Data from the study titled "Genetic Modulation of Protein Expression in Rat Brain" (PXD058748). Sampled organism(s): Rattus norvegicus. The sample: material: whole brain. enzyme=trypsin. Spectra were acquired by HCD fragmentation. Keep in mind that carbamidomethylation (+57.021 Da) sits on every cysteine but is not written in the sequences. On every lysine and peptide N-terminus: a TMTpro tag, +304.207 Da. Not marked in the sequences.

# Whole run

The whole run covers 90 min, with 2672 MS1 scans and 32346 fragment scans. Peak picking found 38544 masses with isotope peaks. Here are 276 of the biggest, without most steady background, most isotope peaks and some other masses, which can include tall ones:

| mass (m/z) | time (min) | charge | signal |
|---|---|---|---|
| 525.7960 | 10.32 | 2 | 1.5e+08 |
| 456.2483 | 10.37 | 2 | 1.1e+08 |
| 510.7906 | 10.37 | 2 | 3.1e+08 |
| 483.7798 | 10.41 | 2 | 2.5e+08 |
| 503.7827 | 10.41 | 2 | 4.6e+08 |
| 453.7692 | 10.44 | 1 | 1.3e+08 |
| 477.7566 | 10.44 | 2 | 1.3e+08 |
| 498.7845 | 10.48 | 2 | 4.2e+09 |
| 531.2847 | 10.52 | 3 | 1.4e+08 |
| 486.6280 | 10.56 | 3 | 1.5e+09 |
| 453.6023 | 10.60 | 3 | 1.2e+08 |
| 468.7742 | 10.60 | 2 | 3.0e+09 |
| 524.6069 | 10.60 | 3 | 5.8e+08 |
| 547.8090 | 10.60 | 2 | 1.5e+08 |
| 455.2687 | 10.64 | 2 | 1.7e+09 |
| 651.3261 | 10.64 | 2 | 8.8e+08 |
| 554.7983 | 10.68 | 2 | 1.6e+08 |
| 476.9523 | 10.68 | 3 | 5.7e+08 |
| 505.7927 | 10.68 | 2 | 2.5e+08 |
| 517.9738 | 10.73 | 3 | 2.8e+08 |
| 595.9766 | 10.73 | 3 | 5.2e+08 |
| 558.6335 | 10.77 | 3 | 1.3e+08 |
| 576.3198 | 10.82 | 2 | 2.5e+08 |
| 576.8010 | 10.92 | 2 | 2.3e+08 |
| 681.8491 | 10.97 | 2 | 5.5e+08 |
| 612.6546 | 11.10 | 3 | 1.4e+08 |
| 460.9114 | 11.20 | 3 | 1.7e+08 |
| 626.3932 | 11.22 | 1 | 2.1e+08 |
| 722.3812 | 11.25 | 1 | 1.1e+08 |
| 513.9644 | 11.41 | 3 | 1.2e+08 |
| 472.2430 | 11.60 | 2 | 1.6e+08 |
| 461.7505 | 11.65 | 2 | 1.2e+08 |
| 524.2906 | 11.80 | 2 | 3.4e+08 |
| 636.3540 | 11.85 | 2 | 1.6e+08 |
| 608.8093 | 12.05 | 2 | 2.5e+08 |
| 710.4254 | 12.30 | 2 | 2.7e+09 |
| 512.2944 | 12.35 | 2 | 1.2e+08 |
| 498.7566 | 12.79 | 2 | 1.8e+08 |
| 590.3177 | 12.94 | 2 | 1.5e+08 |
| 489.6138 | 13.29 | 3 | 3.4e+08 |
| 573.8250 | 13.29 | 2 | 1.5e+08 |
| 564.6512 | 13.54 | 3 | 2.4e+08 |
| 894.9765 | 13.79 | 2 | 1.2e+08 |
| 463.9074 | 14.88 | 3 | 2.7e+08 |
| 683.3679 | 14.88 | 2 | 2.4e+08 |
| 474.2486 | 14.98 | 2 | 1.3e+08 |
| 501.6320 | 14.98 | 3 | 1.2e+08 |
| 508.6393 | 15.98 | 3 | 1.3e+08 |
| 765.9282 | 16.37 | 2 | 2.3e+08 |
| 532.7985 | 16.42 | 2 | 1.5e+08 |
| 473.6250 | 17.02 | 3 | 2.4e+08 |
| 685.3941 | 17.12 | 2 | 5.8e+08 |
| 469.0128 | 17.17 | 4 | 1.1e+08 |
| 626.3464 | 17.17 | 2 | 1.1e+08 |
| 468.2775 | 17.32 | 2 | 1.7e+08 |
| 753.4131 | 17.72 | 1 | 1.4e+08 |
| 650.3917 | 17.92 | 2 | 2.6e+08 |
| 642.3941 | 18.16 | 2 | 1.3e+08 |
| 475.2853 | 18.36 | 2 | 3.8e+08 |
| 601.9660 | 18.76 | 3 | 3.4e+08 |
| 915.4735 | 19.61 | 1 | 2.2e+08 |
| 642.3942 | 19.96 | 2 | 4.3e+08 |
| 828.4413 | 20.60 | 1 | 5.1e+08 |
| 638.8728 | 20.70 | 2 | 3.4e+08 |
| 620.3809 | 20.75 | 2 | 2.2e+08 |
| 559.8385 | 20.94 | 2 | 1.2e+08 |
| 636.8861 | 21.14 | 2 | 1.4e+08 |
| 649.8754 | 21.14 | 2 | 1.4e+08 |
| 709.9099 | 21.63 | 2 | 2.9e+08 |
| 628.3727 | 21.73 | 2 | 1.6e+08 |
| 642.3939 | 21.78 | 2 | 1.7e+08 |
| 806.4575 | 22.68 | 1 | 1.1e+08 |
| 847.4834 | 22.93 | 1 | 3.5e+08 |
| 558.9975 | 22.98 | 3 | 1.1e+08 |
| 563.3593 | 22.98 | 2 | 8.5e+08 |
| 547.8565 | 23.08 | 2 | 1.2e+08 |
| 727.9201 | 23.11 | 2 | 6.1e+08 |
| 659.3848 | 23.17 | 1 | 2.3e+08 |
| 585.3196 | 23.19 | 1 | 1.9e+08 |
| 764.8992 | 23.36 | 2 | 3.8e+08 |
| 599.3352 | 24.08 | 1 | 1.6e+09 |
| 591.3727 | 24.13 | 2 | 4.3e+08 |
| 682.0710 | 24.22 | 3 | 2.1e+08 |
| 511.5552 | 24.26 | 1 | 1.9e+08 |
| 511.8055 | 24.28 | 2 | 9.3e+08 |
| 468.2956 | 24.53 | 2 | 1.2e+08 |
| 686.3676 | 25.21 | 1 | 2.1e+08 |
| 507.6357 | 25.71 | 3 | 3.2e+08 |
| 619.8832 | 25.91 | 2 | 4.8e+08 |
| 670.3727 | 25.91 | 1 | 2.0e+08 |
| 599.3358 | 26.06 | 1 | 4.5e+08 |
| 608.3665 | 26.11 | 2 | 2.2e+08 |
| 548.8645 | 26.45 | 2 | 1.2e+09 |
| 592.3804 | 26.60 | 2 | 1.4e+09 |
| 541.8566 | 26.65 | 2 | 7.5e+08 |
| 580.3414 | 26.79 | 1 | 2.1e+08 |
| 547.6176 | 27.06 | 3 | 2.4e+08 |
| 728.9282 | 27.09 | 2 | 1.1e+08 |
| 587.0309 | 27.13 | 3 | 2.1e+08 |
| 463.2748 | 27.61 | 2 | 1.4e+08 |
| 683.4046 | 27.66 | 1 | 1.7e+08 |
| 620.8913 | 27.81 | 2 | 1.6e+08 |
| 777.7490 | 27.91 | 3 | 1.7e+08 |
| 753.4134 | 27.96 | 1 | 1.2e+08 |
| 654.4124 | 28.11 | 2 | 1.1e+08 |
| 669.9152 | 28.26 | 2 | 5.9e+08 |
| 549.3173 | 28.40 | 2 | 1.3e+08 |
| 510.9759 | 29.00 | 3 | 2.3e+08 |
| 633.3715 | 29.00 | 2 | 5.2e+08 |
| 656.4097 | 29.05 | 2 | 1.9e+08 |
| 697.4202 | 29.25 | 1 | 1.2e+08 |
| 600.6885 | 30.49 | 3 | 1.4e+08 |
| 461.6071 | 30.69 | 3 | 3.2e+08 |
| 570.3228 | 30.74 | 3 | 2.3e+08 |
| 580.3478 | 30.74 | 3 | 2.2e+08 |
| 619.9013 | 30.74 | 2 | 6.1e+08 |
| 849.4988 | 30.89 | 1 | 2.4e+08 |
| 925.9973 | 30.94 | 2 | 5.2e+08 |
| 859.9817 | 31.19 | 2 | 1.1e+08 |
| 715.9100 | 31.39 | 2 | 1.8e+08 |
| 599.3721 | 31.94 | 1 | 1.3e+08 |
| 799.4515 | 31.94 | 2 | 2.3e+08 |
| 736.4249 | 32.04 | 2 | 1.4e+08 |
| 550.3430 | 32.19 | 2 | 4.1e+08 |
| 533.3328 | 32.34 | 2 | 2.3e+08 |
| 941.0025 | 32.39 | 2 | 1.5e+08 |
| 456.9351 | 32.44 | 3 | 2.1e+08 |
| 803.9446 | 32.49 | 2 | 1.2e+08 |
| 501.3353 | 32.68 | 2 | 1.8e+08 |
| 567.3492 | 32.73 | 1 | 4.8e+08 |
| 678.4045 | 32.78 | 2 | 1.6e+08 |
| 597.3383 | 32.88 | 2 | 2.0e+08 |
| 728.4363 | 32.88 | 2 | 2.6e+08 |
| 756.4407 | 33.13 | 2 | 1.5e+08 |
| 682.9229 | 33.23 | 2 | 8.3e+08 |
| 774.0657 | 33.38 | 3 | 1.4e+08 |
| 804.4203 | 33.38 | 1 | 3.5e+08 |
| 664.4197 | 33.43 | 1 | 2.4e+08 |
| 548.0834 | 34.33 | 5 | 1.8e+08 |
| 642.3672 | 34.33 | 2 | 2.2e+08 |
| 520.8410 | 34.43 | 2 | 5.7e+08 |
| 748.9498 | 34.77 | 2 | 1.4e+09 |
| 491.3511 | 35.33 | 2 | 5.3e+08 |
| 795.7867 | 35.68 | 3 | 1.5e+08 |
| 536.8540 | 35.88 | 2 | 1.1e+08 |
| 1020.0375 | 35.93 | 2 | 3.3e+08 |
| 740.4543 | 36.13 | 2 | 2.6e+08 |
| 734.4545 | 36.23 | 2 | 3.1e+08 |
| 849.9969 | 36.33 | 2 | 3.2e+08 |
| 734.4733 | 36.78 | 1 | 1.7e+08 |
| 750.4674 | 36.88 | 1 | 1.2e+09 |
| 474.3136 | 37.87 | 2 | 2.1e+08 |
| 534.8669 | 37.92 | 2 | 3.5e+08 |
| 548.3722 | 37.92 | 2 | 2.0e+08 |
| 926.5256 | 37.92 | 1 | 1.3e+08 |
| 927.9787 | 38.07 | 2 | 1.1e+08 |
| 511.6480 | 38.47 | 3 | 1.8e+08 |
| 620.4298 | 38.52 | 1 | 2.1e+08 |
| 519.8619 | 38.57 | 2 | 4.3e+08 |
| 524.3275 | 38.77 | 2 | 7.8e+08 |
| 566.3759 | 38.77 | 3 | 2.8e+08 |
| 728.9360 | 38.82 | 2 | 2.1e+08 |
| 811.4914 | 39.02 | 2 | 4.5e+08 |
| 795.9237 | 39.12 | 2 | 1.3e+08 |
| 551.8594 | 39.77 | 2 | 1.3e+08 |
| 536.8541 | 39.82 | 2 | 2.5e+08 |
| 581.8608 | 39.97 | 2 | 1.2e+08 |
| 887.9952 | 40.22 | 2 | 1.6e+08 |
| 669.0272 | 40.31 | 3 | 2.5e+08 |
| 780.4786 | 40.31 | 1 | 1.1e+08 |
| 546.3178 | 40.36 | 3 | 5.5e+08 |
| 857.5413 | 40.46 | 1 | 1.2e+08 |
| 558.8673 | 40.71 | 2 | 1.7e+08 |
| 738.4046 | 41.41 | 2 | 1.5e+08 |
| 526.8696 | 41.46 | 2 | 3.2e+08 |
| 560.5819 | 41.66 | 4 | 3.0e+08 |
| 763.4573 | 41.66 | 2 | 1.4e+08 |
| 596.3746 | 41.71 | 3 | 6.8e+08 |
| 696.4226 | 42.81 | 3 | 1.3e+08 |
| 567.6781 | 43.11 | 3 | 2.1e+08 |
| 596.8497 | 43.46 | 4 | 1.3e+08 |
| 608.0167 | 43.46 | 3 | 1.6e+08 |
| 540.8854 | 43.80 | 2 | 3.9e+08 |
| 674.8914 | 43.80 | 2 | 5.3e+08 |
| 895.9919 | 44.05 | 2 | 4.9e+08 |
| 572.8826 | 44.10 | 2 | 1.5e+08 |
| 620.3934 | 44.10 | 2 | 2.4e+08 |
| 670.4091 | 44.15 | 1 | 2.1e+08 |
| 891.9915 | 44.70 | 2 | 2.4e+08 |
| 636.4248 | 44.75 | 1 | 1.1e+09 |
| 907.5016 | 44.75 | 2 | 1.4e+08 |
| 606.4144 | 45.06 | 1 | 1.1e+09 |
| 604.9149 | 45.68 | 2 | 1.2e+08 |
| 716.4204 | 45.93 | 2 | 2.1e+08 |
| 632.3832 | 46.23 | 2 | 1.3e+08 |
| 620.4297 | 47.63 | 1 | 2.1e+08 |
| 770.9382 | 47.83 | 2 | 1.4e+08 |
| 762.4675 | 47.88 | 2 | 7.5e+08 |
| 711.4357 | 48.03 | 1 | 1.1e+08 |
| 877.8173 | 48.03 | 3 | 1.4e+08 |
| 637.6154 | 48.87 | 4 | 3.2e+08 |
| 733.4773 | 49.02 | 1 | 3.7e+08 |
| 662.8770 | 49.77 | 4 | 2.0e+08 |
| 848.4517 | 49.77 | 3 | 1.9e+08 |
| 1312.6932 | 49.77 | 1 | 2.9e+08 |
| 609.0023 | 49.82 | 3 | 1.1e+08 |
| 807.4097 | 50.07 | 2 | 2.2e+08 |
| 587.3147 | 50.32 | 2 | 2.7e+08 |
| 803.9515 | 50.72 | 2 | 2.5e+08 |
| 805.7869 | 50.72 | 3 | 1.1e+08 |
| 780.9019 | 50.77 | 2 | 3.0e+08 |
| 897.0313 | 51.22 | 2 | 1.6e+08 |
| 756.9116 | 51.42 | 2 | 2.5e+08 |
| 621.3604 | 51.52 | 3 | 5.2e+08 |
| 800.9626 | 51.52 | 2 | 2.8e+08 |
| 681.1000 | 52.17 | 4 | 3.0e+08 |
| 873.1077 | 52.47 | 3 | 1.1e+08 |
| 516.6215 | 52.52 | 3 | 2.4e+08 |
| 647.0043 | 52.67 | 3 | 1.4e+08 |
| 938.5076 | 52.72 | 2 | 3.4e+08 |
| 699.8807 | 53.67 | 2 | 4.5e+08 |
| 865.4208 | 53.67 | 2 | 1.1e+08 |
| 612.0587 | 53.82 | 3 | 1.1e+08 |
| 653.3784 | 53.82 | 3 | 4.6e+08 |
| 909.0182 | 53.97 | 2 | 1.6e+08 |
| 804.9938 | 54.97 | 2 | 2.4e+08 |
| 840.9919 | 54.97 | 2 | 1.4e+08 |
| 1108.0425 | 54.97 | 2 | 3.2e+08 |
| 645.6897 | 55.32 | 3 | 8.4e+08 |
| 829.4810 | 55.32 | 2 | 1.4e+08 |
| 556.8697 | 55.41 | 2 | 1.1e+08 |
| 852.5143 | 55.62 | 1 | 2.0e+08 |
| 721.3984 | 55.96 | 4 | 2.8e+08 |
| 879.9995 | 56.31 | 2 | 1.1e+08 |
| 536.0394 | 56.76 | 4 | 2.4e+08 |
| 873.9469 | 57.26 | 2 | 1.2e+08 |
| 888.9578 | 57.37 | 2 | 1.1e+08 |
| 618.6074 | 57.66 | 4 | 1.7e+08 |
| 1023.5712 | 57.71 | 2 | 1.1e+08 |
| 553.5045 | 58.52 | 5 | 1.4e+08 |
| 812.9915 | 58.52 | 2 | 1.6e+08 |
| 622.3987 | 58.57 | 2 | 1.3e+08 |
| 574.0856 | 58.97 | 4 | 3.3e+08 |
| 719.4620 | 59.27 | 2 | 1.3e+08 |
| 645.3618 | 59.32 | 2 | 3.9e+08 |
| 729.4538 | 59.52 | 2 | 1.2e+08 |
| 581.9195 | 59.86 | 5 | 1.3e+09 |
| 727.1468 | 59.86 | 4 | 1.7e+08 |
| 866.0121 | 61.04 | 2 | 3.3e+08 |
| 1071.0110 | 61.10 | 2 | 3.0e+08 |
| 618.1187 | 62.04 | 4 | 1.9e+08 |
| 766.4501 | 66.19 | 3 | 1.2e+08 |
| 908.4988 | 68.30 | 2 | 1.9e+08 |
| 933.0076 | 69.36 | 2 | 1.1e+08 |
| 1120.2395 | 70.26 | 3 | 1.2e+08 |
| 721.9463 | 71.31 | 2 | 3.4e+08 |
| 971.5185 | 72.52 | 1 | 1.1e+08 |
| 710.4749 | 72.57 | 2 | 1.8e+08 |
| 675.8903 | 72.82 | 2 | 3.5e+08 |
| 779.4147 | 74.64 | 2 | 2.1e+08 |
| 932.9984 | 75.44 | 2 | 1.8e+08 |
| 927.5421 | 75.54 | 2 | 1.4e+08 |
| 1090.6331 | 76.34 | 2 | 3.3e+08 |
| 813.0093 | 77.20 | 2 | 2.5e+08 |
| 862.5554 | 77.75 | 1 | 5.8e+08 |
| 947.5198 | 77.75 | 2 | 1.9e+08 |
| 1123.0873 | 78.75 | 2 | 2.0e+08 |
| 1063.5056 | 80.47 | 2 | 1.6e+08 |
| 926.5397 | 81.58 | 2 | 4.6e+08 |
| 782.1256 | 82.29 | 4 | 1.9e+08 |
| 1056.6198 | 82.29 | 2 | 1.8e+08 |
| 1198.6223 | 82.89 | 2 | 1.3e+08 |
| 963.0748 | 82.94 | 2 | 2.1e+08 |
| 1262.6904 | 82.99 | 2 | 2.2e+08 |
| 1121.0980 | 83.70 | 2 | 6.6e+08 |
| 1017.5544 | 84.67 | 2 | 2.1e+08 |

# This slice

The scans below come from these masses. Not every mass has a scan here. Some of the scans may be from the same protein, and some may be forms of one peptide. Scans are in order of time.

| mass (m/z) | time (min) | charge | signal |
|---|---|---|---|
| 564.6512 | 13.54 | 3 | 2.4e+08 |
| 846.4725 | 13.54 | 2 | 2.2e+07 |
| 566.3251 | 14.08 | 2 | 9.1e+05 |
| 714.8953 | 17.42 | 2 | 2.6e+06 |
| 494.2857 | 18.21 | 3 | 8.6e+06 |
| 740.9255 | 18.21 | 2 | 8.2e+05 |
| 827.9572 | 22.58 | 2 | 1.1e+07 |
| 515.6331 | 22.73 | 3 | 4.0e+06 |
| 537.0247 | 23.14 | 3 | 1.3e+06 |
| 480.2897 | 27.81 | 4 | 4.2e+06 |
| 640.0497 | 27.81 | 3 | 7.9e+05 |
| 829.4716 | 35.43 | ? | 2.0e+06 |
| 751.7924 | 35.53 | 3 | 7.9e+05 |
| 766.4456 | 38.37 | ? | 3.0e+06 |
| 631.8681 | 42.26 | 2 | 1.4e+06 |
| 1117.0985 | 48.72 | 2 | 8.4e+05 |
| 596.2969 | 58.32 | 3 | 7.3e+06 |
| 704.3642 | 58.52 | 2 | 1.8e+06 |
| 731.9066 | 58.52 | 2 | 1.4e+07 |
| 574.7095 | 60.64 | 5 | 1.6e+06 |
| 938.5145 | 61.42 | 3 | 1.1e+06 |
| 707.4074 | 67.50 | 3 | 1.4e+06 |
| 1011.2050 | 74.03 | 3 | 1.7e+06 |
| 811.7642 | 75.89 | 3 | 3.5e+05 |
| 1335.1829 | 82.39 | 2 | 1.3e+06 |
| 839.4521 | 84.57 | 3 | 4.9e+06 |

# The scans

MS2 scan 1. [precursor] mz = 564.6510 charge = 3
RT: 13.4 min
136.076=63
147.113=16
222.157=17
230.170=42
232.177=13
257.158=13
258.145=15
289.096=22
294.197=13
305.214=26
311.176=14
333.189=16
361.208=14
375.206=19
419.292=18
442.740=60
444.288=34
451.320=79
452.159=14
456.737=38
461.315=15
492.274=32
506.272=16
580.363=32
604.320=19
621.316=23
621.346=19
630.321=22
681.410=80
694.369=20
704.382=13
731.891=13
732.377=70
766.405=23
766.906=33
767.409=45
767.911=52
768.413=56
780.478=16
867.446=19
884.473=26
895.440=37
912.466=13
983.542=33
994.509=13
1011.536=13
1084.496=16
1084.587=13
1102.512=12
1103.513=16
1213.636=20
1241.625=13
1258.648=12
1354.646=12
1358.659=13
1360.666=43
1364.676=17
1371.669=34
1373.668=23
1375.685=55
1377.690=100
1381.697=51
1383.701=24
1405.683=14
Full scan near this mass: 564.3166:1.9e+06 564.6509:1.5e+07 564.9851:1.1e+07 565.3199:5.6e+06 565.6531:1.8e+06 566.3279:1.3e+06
Peptide candidates:
* RCQYVTEK [99%]
Peak assignments: 136.076: Y immonium | 305.214: tag ion | 311.176: b2++ | 375.206: b3++ | 451.320: y1+ | 452.159: internal CQY | 456.737: b4++ | 461.315: b1+ | 506.272: b5++ | 580.363: y2+ | 604.320: b2-NH3+ | 621.316: b7++ | 621.346: b2+ | 681.410: y3+ | 732.377: b3-NH3+ | 780.478: y4+ | 884.473: a4+ | 895.440: b4-NH3+ | 912.466: b4+ | 983.542: a5+ | 994.509: b5-NH3+ | 1011.536: b5+ | 1213.636: a7+ | 1241.625: b7+

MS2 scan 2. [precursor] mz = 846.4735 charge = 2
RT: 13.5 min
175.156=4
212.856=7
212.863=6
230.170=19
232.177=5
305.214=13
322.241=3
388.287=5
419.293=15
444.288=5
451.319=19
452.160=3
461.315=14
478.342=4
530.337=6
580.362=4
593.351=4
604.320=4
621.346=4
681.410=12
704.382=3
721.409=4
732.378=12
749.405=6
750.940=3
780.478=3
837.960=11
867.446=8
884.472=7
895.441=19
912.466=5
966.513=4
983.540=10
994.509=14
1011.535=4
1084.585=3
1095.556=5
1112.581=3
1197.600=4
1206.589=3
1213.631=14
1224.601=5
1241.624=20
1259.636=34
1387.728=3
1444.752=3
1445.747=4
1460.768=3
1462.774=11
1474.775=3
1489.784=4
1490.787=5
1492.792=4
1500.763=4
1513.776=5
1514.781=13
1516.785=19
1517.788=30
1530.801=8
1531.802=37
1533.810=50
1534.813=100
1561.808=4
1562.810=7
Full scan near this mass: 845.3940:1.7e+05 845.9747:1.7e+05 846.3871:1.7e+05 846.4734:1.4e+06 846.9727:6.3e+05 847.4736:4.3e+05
Same neutral mass as scan 1, at another charge and at about the same time. Recurring here: scan 1's b2+, b4+, b5+, b7+, y1+, y2+, y3+ and y4+.
Peptide candidates:
* RCQYVTEK [99%]
Peak assignments: 305.214: tag ion | 451.319: y1+ | 452.160: internal CQY | 461.315: b1+ | 580.362: y2+ | 593.351: a2+ | 604.320: b2-NH3+ | 621.346: b2+ | 681.410: y3+ | 721.409: a3+ | 732.378: b3-NH3+ | 749.405: b3+ | 780.478: y4+ | 837.960: p-NH3++ | 884.472: a4+ | 895.441: b4-NH3+ | 912.466: b4+ | 983.540: a5+ | 994.509: b5-NH3+ | 1011.535: b5+ | 1084.585: a6+ | 1095.556: b6-NH3+ | 1112.581: b6+ | 1213.631: a7+ | 1224.601: b7-NH3+ | 1241.624: b7+

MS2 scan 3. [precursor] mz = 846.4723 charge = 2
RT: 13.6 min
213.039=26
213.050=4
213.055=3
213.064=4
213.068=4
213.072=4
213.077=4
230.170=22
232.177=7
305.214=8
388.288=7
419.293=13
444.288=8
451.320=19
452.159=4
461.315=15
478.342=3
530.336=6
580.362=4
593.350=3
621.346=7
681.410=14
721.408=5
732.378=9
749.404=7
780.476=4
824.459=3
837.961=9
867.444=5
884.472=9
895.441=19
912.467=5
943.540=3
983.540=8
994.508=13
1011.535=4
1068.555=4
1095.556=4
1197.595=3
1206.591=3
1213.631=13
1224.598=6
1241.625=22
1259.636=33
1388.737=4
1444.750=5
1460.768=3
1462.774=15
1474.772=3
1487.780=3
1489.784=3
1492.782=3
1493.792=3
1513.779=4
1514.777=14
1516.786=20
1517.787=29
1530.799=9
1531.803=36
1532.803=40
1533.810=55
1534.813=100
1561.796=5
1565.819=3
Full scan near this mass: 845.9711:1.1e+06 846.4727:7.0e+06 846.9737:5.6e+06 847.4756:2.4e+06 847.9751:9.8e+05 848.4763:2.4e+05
Same neutral mass as scan 1, at another charge and at about the same time. Recurring here: that scan's b2+, b4+, b5+, b7+, y1+, y2+, y3+ and y4+.
Peptide candidates:
* RCQYVTEK [99%]
Peak assignments: 305.214: tag ion | 451.320: y1+ | 452.159: internal CQY | 461.315: b1+ | 580.362: y2+ | 593.350: a2+ | 621.346: b2+ | 681.410: y3+ | 721.408: a3+ | 732.378: b3-NH3+ | 749.404: b3+ | 780.476: y4+ | 837.961: p-NH3++ | 884.472: a4+ | 895.441: b4-NH3+ | 912.467: b4+ | 943.540: y5+ | 983.540: a5+ | 994.508: b5-NH3+ | 1011.535: b5+ | 1095.556: b6-NH3+ | 1213.631: a7+ | 1224.598: b7-NH3+ | 1241.625: b7+

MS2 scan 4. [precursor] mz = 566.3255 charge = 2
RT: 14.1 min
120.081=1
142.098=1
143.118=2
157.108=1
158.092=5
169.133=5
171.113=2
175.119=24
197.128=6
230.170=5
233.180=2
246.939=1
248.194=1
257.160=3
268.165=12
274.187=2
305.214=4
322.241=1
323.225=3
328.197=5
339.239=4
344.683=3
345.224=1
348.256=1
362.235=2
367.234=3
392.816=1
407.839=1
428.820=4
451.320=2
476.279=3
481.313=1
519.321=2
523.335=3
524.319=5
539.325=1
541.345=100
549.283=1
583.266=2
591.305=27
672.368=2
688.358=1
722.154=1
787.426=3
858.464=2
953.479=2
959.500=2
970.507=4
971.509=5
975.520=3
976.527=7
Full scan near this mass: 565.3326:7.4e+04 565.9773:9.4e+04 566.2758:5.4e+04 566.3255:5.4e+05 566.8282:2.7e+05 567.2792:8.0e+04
Peptide candidates:
* GNDPVAVR [99%]
Peak assignments: 143.118: internal VA-CO | 157.108: y1-H2O+ | 158.092: y1-NH3+ | 169.133: internal PV-CO | 171.113: internal VA | 175.119: y1+ | 197.128: internal PV | 257.160: y2-NH3+ | 268.165: internal PVA | 274.187: y2+ | 305.214: tag ion | 328.197: y3-NH3+ | 345.224: y3+ | 362.235: b1+ | 367.234: internal PVAV | 476.279: b2+ | 524.319: y5-NH3+ | 541.345: y5+ | 591.305: b3+ | 688.358: b4+ | 787.426: b5+ | 858.464: b6+

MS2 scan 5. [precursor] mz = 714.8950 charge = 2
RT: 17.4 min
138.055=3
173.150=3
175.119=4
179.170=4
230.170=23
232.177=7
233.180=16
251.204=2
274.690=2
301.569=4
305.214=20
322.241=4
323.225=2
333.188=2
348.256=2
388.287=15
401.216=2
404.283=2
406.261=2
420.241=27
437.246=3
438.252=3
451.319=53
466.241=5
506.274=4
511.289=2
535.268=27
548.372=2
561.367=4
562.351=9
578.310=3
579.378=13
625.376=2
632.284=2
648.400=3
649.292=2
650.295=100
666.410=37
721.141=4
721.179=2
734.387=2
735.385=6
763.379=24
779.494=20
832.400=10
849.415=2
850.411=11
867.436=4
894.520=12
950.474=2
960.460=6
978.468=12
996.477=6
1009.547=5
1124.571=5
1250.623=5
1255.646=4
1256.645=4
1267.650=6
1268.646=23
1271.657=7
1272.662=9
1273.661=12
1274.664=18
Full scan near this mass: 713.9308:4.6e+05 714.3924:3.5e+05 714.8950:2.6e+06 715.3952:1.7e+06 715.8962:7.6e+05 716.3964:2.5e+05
Peptide candidates:
* DDDISQK [99%]
Peak assignments: 305.214: tag ion | 420.241: b1+ | 451.319: y1+ | 535.268: b2+ | 561.367: y2-H2O+ | 562.351: y2-NH3+ | 579.378: y2+ | 632.284: b3-H2O+ | 648.400: y3-H2O+ | 650.295: b3+ | 666.410: y3+ | 735.385: a4+ | 763.379: b4+ | 779.494: y4+ | 832.400: b5-H2O+ | 850.411: b5+ | 894.520: y5+ | 950.474: a6+ | 960.460: b6-H2O+ | 978.468: b6+ | 1009.547: y6+

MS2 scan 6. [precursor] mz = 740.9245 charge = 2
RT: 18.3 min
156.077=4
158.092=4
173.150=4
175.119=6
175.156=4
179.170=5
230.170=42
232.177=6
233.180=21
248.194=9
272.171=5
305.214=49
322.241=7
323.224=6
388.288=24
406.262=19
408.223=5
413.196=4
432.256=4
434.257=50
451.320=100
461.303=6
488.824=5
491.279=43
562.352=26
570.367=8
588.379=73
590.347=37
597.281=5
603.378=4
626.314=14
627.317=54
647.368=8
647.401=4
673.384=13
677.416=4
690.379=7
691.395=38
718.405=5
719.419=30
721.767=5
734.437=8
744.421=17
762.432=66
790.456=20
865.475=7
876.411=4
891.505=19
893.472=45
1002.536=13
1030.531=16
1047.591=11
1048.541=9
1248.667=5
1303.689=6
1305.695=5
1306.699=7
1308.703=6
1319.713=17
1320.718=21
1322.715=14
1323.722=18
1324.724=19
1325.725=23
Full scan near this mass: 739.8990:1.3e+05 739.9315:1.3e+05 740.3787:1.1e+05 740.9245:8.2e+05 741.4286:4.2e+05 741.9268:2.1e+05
Peptide candidates:
* EGVTAMHK [99%]
Peak assignments: 305.214: tag ion | 406.262: a1+ | 434.257: b1+ | 451.320: y1+ | 491.279: b2+ | 562.352: a3+ | 570.367: y2-H2O+ | 588.379: y2+ | 590.347: b3+ | 673.384: b4-H2O+ | 691.395: b4+ | 719.419: y3+ | 734.437: a5+ | 744.421: b5-H2O+ | 762.432: b5+ | 790.456: y4+ | 865.475: a6+ | 891.505: y5+ | 893.472: b6+ | 1002.536: a7+ | 1030.531: b7+ | 1047.591: y7+

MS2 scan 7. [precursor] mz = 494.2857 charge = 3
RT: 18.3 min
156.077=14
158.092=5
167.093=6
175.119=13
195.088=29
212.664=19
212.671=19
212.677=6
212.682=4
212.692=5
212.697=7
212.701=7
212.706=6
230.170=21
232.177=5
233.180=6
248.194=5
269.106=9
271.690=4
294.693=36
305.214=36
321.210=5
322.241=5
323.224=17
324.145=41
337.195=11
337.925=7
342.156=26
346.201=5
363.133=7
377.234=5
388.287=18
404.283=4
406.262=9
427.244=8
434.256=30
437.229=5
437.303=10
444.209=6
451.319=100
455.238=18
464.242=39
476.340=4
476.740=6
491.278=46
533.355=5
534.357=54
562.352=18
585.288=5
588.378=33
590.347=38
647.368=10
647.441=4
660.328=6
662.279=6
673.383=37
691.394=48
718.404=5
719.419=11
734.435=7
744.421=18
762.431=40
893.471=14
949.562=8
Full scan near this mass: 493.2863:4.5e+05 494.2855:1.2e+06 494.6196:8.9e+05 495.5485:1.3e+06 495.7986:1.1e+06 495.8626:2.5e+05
Same neutral mass as scan 6, at another charge and at about the same time. The peaks in common include scan 6's b2+, b3+, b4+, b5+, b6+, y1+, y2+ and y3+.
Peptide candidates:
* EGVTAMHK [99%]
Peak assignments: 269.106: internal MH | 294.693: y2++ | 305.214: tag ion | 406.262: a1+ | 434.256: b1+ | 451.319: y1+ | 491.278: b2+ | 562.352: a3+ | 588.378: y2+ | 590.347: b3+ | 673.383: b4-H2O+ | 691.394: b4+ | 719.419: y3+ | 734.435: a5+ | 744.421: b5-H2O+ | 762.431: b5+ | 893.471: b6+

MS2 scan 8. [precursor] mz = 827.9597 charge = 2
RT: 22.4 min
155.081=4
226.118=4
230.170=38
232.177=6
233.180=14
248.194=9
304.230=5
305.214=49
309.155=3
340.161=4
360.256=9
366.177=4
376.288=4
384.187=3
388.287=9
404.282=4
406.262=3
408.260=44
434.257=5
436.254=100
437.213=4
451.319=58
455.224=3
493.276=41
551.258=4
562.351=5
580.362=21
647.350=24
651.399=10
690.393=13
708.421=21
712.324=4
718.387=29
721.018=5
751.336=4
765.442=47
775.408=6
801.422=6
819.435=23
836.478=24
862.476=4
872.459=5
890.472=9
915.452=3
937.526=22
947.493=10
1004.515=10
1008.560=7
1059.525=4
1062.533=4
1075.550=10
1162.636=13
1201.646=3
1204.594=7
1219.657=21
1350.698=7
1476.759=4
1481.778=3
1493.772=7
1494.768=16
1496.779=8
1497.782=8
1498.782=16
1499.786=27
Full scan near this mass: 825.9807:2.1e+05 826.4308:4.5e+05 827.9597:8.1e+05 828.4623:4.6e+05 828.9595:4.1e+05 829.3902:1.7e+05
Peptide candidates:
* MGPGATAGGAEK [99%]
Peak assignments: 155.081: internal GP | 226.118: internal PGA | 305.214: tag ion | 408.260: a1+ | 436.254: b1+ | 451.319: y1+ | 455.224: internal PGATAG | 493.276: b2+ | 562.351: y2-H2O+ | 580.362: y2+ | 647.350: b4+ | 651.399: y3+ | 690.393: a5+ | 708.421: y4+ | 718.387: b5+ | 765.442: y5+ | 801.422: b6-H2O+ | 819.435: b6+ | 836.478: y6+ | 862.476: a7+ | 872.459: b7-H2O+ | 890.472: b7+ | 937.526: y7+ | 947.493: b8+ | 1004.515: b9+ | 1008.560: y8+ | 1075.550: b10+ | 1162.636: y10+ | 1201.646: y11-H2O+ | 1204.594: b11+ | 1219.657: y11+

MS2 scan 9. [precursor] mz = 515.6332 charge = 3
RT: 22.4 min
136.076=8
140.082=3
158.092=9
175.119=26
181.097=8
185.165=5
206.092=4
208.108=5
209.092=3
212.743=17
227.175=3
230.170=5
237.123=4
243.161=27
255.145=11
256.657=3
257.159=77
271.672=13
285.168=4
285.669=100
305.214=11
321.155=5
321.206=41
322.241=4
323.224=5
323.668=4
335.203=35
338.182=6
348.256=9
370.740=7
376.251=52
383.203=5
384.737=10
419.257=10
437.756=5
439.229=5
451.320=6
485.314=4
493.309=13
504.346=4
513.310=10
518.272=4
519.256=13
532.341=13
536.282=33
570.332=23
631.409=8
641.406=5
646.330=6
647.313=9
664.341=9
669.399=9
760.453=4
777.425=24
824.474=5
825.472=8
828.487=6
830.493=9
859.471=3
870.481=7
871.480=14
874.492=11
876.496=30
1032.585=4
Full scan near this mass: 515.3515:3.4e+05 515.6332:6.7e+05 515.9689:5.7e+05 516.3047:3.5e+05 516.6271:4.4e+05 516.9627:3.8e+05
Peptide candidates:
* AHGVVIQPTYR [99%]
Peak assignments: 136.076: Y immonium | 158.092: y1-NH3+ | 175.119: y1+ | 257.159: b2++ | 285.669: b3++ | 305.214: tag ion | 321.155: y2-NH3+ | 323.668: y5-H2O++ | 335.203: b4++ | 338.182: y2+ | 348.256: a1+ | 376.251: b1+ | 384.737: b5++ | 439.229: y3+ | 485.314: a2+ | 513.310: b2+ | 518.272: y4-H2O+ | 519.256: y4-NH3+ | 536.282: y4+ | 570.332: b3+ | 641.406: a4+ | 646.330: y5-H2O+ | 647.313: y5-NH3+ | 664.341: y5+ | 669.399: b4+ | 777.425: y6+ | 859.471: y7-NH3+ | 876.496: y7+ | 1032.585: y9+

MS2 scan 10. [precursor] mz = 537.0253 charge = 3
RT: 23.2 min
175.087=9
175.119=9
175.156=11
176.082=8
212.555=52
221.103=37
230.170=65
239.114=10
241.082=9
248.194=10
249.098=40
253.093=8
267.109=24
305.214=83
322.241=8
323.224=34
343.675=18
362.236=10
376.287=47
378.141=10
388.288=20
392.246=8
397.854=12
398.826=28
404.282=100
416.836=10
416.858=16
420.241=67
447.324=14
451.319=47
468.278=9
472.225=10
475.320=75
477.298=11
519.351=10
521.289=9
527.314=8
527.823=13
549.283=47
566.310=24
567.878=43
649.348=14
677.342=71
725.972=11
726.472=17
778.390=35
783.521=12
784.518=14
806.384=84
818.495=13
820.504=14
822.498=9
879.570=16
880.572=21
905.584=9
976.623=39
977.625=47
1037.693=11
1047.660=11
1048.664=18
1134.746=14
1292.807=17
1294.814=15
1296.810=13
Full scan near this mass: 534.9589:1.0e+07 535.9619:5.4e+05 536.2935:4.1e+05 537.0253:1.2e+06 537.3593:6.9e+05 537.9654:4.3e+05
Peptide candidates:
* VAPPGKK [90%]
Peak assignments: 305.214: tag ion | 376.287: a1+ | 404.282: b1+ | 447.324: a2+ | 451.319: y1+ | 475.320: b2+ | 519.351: y4++ | 567.878: y5++ | 1037.693: y4+ | 1134.746: y5+

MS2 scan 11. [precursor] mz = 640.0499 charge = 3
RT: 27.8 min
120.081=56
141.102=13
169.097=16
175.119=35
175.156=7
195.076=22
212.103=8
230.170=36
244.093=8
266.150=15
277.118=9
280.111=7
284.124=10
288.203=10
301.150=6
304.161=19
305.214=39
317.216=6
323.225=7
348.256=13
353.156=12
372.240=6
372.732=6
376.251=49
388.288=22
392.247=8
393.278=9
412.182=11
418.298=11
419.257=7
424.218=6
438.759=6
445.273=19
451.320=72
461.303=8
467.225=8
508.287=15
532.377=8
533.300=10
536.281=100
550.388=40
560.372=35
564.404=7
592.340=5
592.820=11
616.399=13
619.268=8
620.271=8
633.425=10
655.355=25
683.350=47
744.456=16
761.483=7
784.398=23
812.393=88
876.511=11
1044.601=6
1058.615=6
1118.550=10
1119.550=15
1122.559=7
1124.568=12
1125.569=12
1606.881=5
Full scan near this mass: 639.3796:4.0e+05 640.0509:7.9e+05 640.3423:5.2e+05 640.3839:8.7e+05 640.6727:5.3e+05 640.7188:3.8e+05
Peptide candidates:
* NRETHEIVALK [98%]
Peak assignments: 305.214: tag ion | 419.257: b1+ | 451.320: y1+ | 536.281: b6++ | 564.404: y2+ | 592.820: b7++

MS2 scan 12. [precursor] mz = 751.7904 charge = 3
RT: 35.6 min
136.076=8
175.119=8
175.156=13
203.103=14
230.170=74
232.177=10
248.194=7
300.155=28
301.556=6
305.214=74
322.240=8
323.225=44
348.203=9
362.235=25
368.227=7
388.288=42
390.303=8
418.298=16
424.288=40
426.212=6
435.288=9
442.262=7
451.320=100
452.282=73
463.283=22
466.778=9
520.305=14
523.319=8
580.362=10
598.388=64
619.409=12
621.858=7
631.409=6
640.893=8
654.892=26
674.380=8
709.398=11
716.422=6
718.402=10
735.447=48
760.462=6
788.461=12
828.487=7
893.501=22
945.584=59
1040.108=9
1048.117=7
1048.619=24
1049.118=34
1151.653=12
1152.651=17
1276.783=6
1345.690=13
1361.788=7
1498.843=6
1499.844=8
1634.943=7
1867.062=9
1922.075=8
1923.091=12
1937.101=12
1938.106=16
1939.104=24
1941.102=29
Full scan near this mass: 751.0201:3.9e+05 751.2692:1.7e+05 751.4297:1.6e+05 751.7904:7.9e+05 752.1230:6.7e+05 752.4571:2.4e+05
Peptide candidates:
* GTGPTTGKPLHFK [99%]
Peak assignments: 300.155: internal PTT | 305.214: tag ion | 348.203: internal PLH | 362.235: b1+ | 368.227: y3++ | 435.288: a2+ | 451.320: y1+ | 463.283: b2+ | 520.305: b3+ | 598.388: y2+ | 654.892: b8++ | 718.402: b5+ | 735.447: y3+ | 828.487: b11++ | 945.584: y5+

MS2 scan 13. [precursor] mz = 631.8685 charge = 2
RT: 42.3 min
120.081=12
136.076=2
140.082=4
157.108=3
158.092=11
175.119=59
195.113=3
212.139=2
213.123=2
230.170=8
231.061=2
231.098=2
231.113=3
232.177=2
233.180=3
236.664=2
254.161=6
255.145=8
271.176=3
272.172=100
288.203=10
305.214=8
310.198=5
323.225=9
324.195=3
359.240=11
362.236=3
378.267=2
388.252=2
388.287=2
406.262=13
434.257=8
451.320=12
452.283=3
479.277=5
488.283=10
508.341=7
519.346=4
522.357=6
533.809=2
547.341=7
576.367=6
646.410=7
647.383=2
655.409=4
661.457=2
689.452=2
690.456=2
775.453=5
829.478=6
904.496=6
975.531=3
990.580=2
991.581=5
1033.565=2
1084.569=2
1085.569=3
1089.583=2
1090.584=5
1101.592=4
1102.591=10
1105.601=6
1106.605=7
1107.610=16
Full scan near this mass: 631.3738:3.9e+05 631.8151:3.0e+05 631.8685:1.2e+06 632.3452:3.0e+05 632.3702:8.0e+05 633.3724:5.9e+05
Peptide candidates:
* EIVEEAIR [99%]
Peak assignments: 157.108: y1-H2O+ | 158.092: y1-NH3+ | 175.119: y1+ | 271.176: y2-NH3+ | 288.203: y2+ | 305.214: tag ion | 359.240: y3+ | 406.262: a1+ | 434.257: b1+ | 488.283: y4+ | 519.346: a2+ | 547.341: b2+ | 646.410: b3+ | 775.453: b4+ | 829.478: y7+ | 904.496: b5+ | 975.531: b6+

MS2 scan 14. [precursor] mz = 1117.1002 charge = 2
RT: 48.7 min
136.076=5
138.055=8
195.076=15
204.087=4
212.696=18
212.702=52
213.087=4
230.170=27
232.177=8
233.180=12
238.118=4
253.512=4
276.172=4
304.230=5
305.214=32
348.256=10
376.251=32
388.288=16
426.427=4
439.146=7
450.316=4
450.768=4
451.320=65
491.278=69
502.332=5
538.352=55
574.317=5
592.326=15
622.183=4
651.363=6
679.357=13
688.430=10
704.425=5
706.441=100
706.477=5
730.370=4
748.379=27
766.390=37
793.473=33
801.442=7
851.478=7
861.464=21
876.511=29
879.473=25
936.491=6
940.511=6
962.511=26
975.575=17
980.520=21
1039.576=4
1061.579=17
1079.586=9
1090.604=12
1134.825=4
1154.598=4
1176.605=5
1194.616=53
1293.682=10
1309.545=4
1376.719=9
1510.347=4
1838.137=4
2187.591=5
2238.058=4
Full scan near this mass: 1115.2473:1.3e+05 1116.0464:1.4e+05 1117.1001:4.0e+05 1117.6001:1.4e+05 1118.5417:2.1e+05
Peptide candidates:
* ADTSSLTVDVM(ox)SPASK [99%]
Peak assignments: 305.214: tag ion | 348.256: a1+ | 376.251: b1+ | 451.320: y1+ | 491.278: b2+ | 538.352: y2+ | 574.317: b3-H2O+ | 592.326: b3+ | 651.363: a4+ | 679.357: b4+ | 688.430: y4-H2O+ | 706.441: y4+ | 748.379: b5-H2O+ | 766.390: b5+ | 793.473: y5+ | 851.478: a6+ | 861.464: b6-H2O+ | 876.511: y6-CH4SO+ | 879.473: b6+ | 940.511: y6+ | 962.511: b7-H2O+ | 975.575: y7-CH4SO+ | 980.520: b7+ | 1039.576: y7+ | 1061.579: b8-H2O+ | 1079.586: b8+ | 1090.604: y8-CH4SO+ | 1154.598: y8+ | 1176.605: b9-H2O+ | 1194.616: b9+ | 1293.682: b10+ | 1376.719: b11-CH4SO+

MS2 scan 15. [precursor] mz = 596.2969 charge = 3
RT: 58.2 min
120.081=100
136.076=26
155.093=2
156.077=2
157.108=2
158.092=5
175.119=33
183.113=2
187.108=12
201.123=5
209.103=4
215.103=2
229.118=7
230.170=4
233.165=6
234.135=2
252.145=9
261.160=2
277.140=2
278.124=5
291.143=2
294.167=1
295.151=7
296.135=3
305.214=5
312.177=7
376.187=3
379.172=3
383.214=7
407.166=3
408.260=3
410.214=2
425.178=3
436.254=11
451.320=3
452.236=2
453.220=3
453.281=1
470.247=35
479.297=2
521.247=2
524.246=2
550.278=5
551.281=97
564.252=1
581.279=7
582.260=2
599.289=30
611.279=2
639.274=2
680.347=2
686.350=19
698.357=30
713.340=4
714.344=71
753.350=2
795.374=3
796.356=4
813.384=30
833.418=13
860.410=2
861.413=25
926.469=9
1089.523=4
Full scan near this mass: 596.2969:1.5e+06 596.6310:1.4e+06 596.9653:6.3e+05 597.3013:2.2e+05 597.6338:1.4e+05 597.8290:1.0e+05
Peptide candidates:
* MDYFLDVESAHR [99%]
Peak assignments: 120.081: F immonium | 136.076: Y immonium | 157.108: y1-H2O+ | 158.092: y1-NH3+ | 175.119: y1+ | 187.108: internal DV-CO | 201.123: internal LD-CO | 209.103: internal AH | 215.103: internal DV | 229.118: internal LD | 233.165: internal FL-CO | 261.160: internal FL | 278.124: internal SAH-H2O | 291.143: y5-H2O++ | 294.167: y2-H2O+ | 295.151: y2-NH3+ | 296.135: internal SAH | 305.214: tag ion | 312.177: y2+ | 376.187: internal FLD | 383.214: y3+ | 408.260: a1+ | 425.178: internal ESAH | 436.254: b1+ | 452.236: y4-H2O+ | 453.220: y4-NH3+ | 470.247: y4+ | 551.281: b2+ | 581.279: y5-H2O+ | 582.260: y5-NH3+ | 599.289: y5+ | 680.347: y6-H2O+ | 686.350: a3+ | 698.357: y6+ | 714.344: b3+ | 795.374: y7-H2O+ | 796.356: y7-NH3+ | 813.384: y7+ | 833.418: a4+ | 861.413: b4+ | 926.469: y8+ | 1089.523: b6+

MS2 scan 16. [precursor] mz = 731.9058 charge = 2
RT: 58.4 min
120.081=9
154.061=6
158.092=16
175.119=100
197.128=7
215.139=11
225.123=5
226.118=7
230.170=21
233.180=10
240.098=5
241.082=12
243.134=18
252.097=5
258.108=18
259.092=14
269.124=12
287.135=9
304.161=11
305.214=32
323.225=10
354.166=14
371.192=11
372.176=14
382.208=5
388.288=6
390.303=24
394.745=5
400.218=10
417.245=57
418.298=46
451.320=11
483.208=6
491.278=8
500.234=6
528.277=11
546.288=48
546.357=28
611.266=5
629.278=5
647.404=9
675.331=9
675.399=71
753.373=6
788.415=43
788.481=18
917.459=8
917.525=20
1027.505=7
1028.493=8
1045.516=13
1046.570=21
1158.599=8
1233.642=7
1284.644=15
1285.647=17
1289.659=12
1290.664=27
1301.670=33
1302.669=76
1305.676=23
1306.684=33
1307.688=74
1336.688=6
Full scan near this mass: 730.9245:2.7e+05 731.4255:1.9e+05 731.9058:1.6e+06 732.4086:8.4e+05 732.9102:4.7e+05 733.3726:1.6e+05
Peptide candidates:
* LQEIEELER [99%]
Peak assignments: 158.092: y1-NH3+ | 175.119: y1+ | 215.139: internal EI-CO | 225.123: internal EI-H2O | 240.098: internal QE-H2O | 241.082: internal EE-H2O | 243.134: internal EI | 258.108: internal QE | 259.092: internal EE | 287.135: y2-NH3+ | 304.161: y2+ | 305.214: tag ion | 354.166: internal EIE-H2O | 371.192: internal QEI | 372.176: internal EIE | 390.303: a1+ | 400.218: y3-NH3+ | 417.245: y3+ | 418.298: b1+ | 500.234: internal QEIE | 528.277: y4-H2O+ | 546.288: y4+ | 546.357: b2+ | 647.404: a3+ | 675.331: y5+ | 675.399: b3+ | 788.415: y6+ | 788.481: b4+ | 917.459: y7+ | 917.525: b5+ | 1027.505: y8-H2O+ | 1028.493: y8-NH3+ | 1045.516: y8+ | 1046.570: b6+

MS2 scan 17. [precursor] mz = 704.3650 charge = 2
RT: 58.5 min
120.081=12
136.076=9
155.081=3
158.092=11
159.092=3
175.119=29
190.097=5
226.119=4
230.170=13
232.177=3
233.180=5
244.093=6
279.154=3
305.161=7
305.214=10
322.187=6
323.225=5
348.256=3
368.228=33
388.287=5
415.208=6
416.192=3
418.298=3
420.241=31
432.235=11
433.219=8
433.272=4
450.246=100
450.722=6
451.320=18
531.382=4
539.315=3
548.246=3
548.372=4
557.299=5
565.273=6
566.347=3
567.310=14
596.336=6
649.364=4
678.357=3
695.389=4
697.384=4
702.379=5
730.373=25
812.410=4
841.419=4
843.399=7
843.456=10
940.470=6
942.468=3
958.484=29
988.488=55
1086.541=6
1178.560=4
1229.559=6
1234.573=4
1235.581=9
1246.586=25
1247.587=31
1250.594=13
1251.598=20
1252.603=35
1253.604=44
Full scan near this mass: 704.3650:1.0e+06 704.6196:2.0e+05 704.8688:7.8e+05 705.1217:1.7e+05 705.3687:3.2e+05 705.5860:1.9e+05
Peptide candidates:
* DFYLDQFR [99%]
Peak assignments: 120.081: F immonium | 136.076: Y immonium | 158.092: y1-NH3+ | 175.119: y1+ | 244.093: internal DQ | 305.161: y2-NH3+ | 305.214: tag ion | 322.187: y2+ | 420.241: b1+ | 432.235: y3-H2O+ | 433.219: y3-NH3+ | 450.246: y3+ | 539.315: a2+ | 548.246: y4-NH3+ | 565.273: y4+ | 567.310: b2+ | 678.357: y5+ | 702.379: a3+ | 730.373: b3+ | 841.419: y6+ | 843.456: b4+ | 940.470: b5-H2O+ | 958.484: b5+ | 988.488: y7+ | 1086.541: b6+

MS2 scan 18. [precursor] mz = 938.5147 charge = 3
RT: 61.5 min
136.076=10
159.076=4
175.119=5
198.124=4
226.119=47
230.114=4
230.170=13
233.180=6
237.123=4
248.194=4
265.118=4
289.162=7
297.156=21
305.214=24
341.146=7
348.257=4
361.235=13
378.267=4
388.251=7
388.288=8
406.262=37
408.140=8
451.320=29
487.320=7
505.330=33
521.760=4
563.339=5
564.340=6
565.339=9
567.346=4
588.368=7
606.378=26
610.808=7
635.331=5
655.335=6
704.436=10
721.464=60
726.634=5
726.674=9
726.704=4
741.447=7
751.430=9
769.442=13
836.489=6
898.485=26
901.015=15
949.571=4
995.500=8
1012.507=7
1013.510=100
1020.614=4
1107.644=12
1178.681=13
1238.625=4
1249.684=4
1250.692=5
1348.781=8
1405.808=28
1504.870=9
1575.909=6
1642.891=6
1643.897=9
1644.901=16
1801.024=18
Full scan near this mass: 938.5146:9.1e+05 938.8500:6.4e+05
Peptide candidates:
* TVTYEDPQAVGGLASALDNRK [99%]
Peak assignments: 136.076: Y immonium | 159.076: internal AS | 198.124: internal PQ-CO | 226.119: internal PQ | 230.114: internal ASA | 237.123: internal TY-CO | 265.118: internal TY | 297.156: internal PQA | 305.214: tag ion | 341.146: internal DPQ | 361.235: y3++ | 378.267: a1+ | 406.262: b1+ | 408.140: internal YED | 451.320: y1+ | 487.320: b2-H2O+ | 505.330: b2+ | 588.368: b3-H2O+ | 606.378: b3+ | 704.436: y3-NH3+ | 721.464: y3+ | 741.447: a4+ | 751.430: b4-H2O+ | 769.442: b4+ | 836.489: y4+ | 898.485: b5+ | 901.015: y15++ | 949.571: y5+ | 995.500: b6-H2O+ | 1013.510: b6+ | 1020.614: y6+ | 1107.644: y7+ | 1178.681: y8+ | 1238.625: b8+ | 1348.781: y10+ | 1405.808: y11+ | 1504.870: y12+ | 1575.909: y13+ | 1801.024: y15+

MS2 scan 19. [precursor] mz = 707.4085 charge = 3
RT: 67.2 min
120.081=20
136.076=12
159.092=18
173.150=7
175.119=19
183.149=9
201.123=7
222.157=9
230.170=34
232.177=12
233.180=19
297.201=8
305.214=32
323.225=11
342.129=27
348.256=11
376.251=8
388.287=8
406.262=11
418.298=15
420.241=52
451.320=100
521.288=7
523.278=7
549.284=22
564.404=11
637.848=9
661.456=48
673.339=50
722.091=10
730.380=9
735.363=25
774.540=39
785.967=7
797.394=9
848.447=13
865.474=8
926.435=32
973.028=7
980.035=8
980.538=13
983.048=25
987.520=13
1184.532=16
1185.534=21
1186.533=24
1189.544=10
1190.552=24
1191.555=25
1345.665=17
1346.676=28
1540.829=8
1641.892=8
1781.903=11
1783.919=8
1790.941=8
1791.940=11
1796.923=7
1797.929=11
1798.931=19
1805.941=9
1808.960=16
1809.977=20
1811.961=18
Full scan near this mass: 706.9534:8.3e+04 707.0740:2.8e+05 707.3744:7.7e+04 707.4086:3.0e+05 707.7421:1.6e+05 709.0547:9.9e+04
Peptide candidates:
* DEWLRPEDLPIK isolated at M+1 [90%]
Peak assignments: 159.092: W immonium | 305.214: tag ion | 342.129: internal PED | 420.241: b1+ | 451.320: y1+ | 521.288: a2+ | 549.284: b2+ | 564.404: y2+ | 661.456: y3+ | 673.339: b8++ | 735.363: b3+ | 774.540: y4+ | 785.967: y10++ | 848.447: b4+ | 987.520: b5-NH3+ | 1345.665: b8+ | 1346.676: b8+ 13C

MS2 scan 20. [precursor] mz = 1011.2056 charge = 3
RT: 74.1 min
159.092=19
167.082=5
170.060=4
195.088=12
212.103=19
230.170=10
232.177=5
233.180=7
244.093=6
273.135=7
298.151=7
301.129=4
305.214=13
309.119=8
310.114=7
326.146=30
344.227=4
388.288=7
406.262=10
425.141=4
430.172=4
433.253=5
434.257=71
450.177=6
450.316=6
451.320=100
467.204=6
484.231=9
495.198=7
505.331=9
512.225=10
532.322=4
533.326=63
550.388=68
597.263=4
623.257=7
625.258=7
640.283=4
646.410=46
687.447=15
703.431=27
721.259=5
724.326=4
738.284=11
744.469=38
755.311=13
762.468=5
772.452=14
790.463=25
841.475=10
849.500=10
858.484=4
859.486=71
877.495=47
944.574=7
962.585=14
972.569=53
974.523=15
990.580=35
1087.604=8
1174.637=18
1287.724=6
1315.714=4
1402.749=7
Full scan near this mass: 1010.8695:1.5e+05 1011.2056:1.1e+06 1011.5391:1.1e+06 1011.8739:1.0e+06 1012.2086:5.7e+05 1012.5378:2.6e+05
Peptide candidates:
* EVLGSSLPNNWQDISLDDGHVK [99%]
Peak assignments: 159.092: W immonium | 195.088: internal GH | 212.103: internal PN | 244.093: internal QD | 273.135: internal NW-CO | 301.129: internal NW | 305.214: tag ion | 310.114: internal DGH | 326.146: internal PNN | 344.227: y3++ | 406.262: a1+ | 425.141: internal DDGH | 430.172: internal WQD | 434.257: b1+ | 451.320: y1+ | 505.331: a2+ | 512.225: internal PNNW | 533.326: b2+ | 550.388: y2+ | 640.283: internal PNNWQ | 646.410: b3+ | 687.447: y3+ | 703.431: b4+ | 744.469: y4+ | 755.311: internal PNNWQD | 762.468: a5+ | 772.452: b5-H2O+ | 790.463: b5+ | 849.500: a6+ | 877.495: b6+ | 962.585: a7+ | 972.569: b7-H2O+ | 974.523: y6+ | 990.580: b7+ | 1087.604: y7+ | 1174.637: y8+ | 1287.724: y9+ | 1315.714: b10+ | 1402.749: y10+

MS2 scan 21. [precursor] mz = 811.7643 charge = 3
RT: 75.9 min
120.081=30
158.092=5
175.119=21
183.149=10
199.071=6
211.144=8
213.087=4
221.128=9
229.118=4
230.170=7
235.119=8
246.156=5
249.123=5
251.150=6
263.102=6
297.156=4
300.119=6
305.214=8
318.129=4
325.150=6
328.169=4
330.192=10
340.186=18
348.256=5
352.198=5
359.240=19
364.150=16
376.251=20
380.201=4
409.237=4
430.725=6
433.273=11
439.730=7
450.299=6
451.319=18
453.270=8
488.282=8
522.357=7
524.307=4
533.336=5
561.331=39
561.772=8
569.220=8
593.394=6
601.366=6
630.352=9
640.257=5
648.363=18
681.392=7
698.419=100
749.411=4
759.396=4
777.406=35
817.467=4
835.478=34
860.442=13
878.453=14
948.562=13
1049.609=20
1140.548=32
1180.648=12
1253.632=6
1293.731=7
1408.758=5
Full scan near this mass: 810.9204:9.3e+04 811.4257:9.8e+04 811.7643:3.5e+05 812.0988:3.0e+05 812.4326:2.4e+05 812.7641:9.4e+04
Peptide candidates:
* AGQSETFDLMTLHPIEIAR [99%]
Peak assignments: 120.081: F immonium | 158.092: y1-NH3+ | 175.119: y1+ | 183.149: internal PI-CO | 211.144: internal PI | 221.128: internal TF-CO | 229.118: internal DL | 235.119: internal HP | 246.156: y2+ | 249.123: internal TF | 251.150: internal LH | 263.102: internal FD | 300.119: internal SET-H2O | 305.214: tag ion | 318.129: internal SET | 340.186: internal PIE | 348.256: a1+ | 352.198: internal TLH | 359.240: y3+ | 364.150: internal TFD | 376.251: b1+ | 409.237: y7-H2O++ | 433.273: b2+ | 453.270: internal PIEI | 488.282: y4+ | 524.307: internal PIEIA | 533.336: a3+ | 561.331: b3+ | 601.366: y5+ | 630.352: b4-H2O+ | 648.363: b4+ | 681.392: y6-NH3+ | 698.419: y6+ | 749.411: a5+ | 759.396: b5-H2O+ | 777.406: b5+ | 817.467: y7-H2O+ | 835.478: y7+ | 860.442: b6-H2O+ | 878.453: b6+ | 948.562: y8+ | 1049.609: y9+ | 1140.548: b8+ | 1180.648: y10+ | 1253.632: b9+ | 1293.731: y11+ | 1408.758: y12+

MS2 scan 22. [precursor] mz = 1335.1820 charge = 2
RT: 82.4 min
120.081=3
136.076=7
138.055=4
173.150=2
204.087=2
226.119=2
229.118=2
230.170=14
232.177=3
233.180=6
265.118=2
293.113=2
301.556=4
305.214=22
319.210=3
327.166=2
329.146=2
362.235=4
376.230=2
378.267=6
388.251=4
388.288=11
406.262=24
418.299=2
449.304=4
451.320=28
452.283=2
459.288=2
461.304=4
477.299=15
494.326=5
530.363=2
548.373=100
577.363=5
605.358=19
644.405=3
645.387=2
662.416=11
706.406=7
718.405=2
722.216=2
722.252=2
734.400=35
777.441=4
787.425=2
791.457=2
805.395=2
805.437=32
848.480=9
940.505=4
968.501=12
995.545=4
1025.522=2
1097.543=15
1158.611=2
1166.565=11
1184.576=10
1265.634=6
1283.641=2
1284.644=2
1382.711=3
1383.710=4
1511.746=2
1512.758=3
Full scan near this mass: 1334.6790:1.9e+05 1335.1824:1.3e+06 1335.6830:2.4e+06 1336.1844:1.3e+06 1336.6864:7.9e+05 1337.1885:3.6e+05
Peptide candidates:
* TAQEAYESVVEYFGENPK [99%]
Peak assignments: 120.081: F immonium | 136.076: Y immonium | 229.118: internal VE | 265.118: internal YE-CO | 293.113: internal YE | 305.214: tag ion | 329.146: internal AQE | 378.267: a1+ | 406.262: b1+ | 449.304: a2+ | 451.320: y1+ | 459.288: b2-H2O+ | 477.299: b2+ | 530.363: y2-H2O+ | 548.373: y2+ | 577.363: a3+ | 605.358: b3+ | 644.405: y3-H2O+ | 645.387: y3-NH3+ | 662.416: y3+ | 706.406: a4+ | 734.400: b4+ | 777.441: a5+ | 787.425: b5-H2O+ | 791.457: y4+ | 805.437: b5+ | 848.480: y5+ | 940.505: a6+ | 968.501: b6+ | 995.545: y6+ | 1097.543: b7+ | 1158.611: y7+ | 1166.565: b8-H2O+ | 1184.576: b8+ | 1265.634: b9-H2O+ | 1283.641: b9+ | 1284.644: b9+ 13C | 1382.711: b10+ | 1383.710: b10+ 13C | 1511.746: b11+ | 1512.758: b11+ 13C

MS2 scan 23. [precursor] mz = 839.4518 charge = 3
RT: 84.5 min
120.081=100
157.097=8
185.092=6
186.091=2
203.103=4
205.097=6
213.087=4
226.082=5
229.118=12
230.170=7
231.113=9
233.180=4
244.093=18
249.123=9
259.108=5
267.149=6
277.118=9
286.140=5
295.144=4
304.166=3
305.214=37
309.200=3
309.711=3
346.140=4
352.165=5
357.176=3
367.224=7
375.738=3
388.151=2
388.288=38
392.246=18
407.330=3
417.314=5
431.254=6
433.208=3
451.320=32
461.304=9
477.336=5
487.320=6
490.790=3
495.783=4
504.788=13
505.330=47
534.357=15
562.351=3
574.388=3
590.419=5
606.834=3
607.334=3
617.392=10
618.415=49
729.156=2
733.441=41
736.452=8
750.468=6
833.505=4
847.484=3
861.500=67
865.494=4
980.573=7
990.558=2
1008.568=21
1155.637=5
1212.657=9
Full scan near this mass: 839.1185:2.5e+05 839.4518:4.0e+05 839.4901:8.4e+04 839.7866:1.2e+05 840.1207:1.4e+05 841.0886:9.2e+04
Peptide candidates:
* SLIDQFFGVEFETTM(ox)K [90%]
Peak assignments: 120.081: F immonium | 157.097: internal GV | 185.092: internal TT-H2O | 203.103: internal TT | 205.097: internal FG | 229.118: internal ID | 244.093: internal DQ | 249.123: internal EF-CO | 259.108: internal EF-H2O | 267.149: internal FF-CO | 277.118: internal EF | 286.140: internal GVE | 295.144: internal FF | 304.166: internal FGV | 305.214: tag ion | 352.165: internal FFG | 357.176: internal IDQ | 392.246: b1+ | 433.208: internal FGVE | 451.320: y1+ | 477.336: a2+ | 487.320: b2-H2O+ | 505.330: b2+ | 534.357: y2-CH4SO+ | 590.419: a3+ | 618.415: b3+ | 733.441: b4+ | 736.452: y4-CH4SO+ | 833.505: a5+ | 861.500: b5+ | 865.494: y5-CH4SO+ | 980.573: a6+ | 990.558: b6-H2O+ | 1008.568: b6+ | 1155.637: b7+ | 1212.657: b8+

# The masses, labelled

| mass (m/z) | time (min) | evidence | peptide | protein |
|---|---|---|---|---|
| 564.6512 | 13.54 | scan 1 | RCQYVTEK | Aldoa |
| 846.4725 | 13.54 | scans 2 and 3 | RCQYVTEK | Aldoa |
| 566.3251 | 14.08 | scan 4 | GNDPVAVR | Pcdh17 |
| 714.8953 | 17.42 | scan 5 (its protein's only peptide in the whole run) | DDDISQK | Hccs (rests on one peptide) |
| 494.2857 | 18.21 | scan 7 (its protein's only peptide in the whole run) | EGVTAMHK | Atad3a (rests on one peptide) |
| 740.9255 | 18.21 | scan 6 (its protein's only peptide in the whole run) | EGVTAMHK | Atad3a (rests on one peptide) |
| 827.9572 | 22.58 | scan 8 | MGPGATAGGAEK | Rab1A |
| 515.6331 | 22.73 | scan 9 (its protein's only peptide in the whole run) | AHGVVIQPTYR | Cd200 (rests on one peptide) |
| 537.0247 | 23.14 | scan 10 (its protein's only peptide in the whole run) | VAPPGKK | Renbp (rests on one peptide) |
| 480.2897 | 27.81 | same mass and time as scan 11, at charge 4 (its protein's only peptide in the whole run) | NRETHEIVALK | Cdk5 (rests on one peptide) |
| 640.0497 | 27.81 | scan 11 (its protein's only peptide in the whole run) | NRETHEIVALK | Cdk5 (rests on one peptide) |
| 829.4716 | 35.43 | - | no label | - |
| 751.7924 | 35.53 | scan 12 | GTGPTTGKPLHFK | Ppid |
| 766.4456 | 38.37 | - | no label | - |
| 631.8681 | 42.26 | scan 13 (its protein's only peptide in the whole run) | EIVEEAIR | Enc1 (rests on one peptide) |
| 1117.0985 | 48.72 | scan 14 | ADTSSLTVDVM(ox)SPASK | Gorasp2 |
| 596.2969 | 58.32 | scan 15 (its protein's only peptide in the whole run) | MDYFLDVESAHR | Phactr1 (rests on one peptide) |
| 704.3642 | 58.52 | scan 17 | DFYLDQFR | Grin2b |
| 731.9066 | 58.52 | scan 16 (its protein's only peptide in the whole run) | LQEIEELER | Srpk2 (rests on one peptide) |
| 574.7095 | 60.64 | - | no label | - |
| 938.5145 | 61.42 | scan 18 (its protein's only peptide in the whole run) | TVTYEDPQAVGGLASALDNRK | Tom1l2 (rests on one peptide) |
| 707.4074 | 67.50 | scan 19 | DEWLRPEDLPIK isolated at M+1 | Sars1 |
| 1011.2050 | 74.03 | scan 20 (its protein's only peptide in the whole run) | EVLGSSLPNNWQDISLDDGHVK | Large ribosomal subunit protein mL50 (A0A8I6AF38) (rests on one peptide) |
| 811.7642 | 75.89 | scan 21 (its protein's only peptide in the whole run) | AGQSETFDLMTLHPIEIAR | Sos2 (rests on one peptide) |
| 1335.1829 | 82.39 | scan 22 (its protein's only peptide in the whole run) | TAQEAYESVVEYFGENPK | Fmnl1 (rests on one peptide) |
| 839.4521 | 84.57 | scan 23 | SLIDQFFGVEFETTM(ox)K | Usp14 |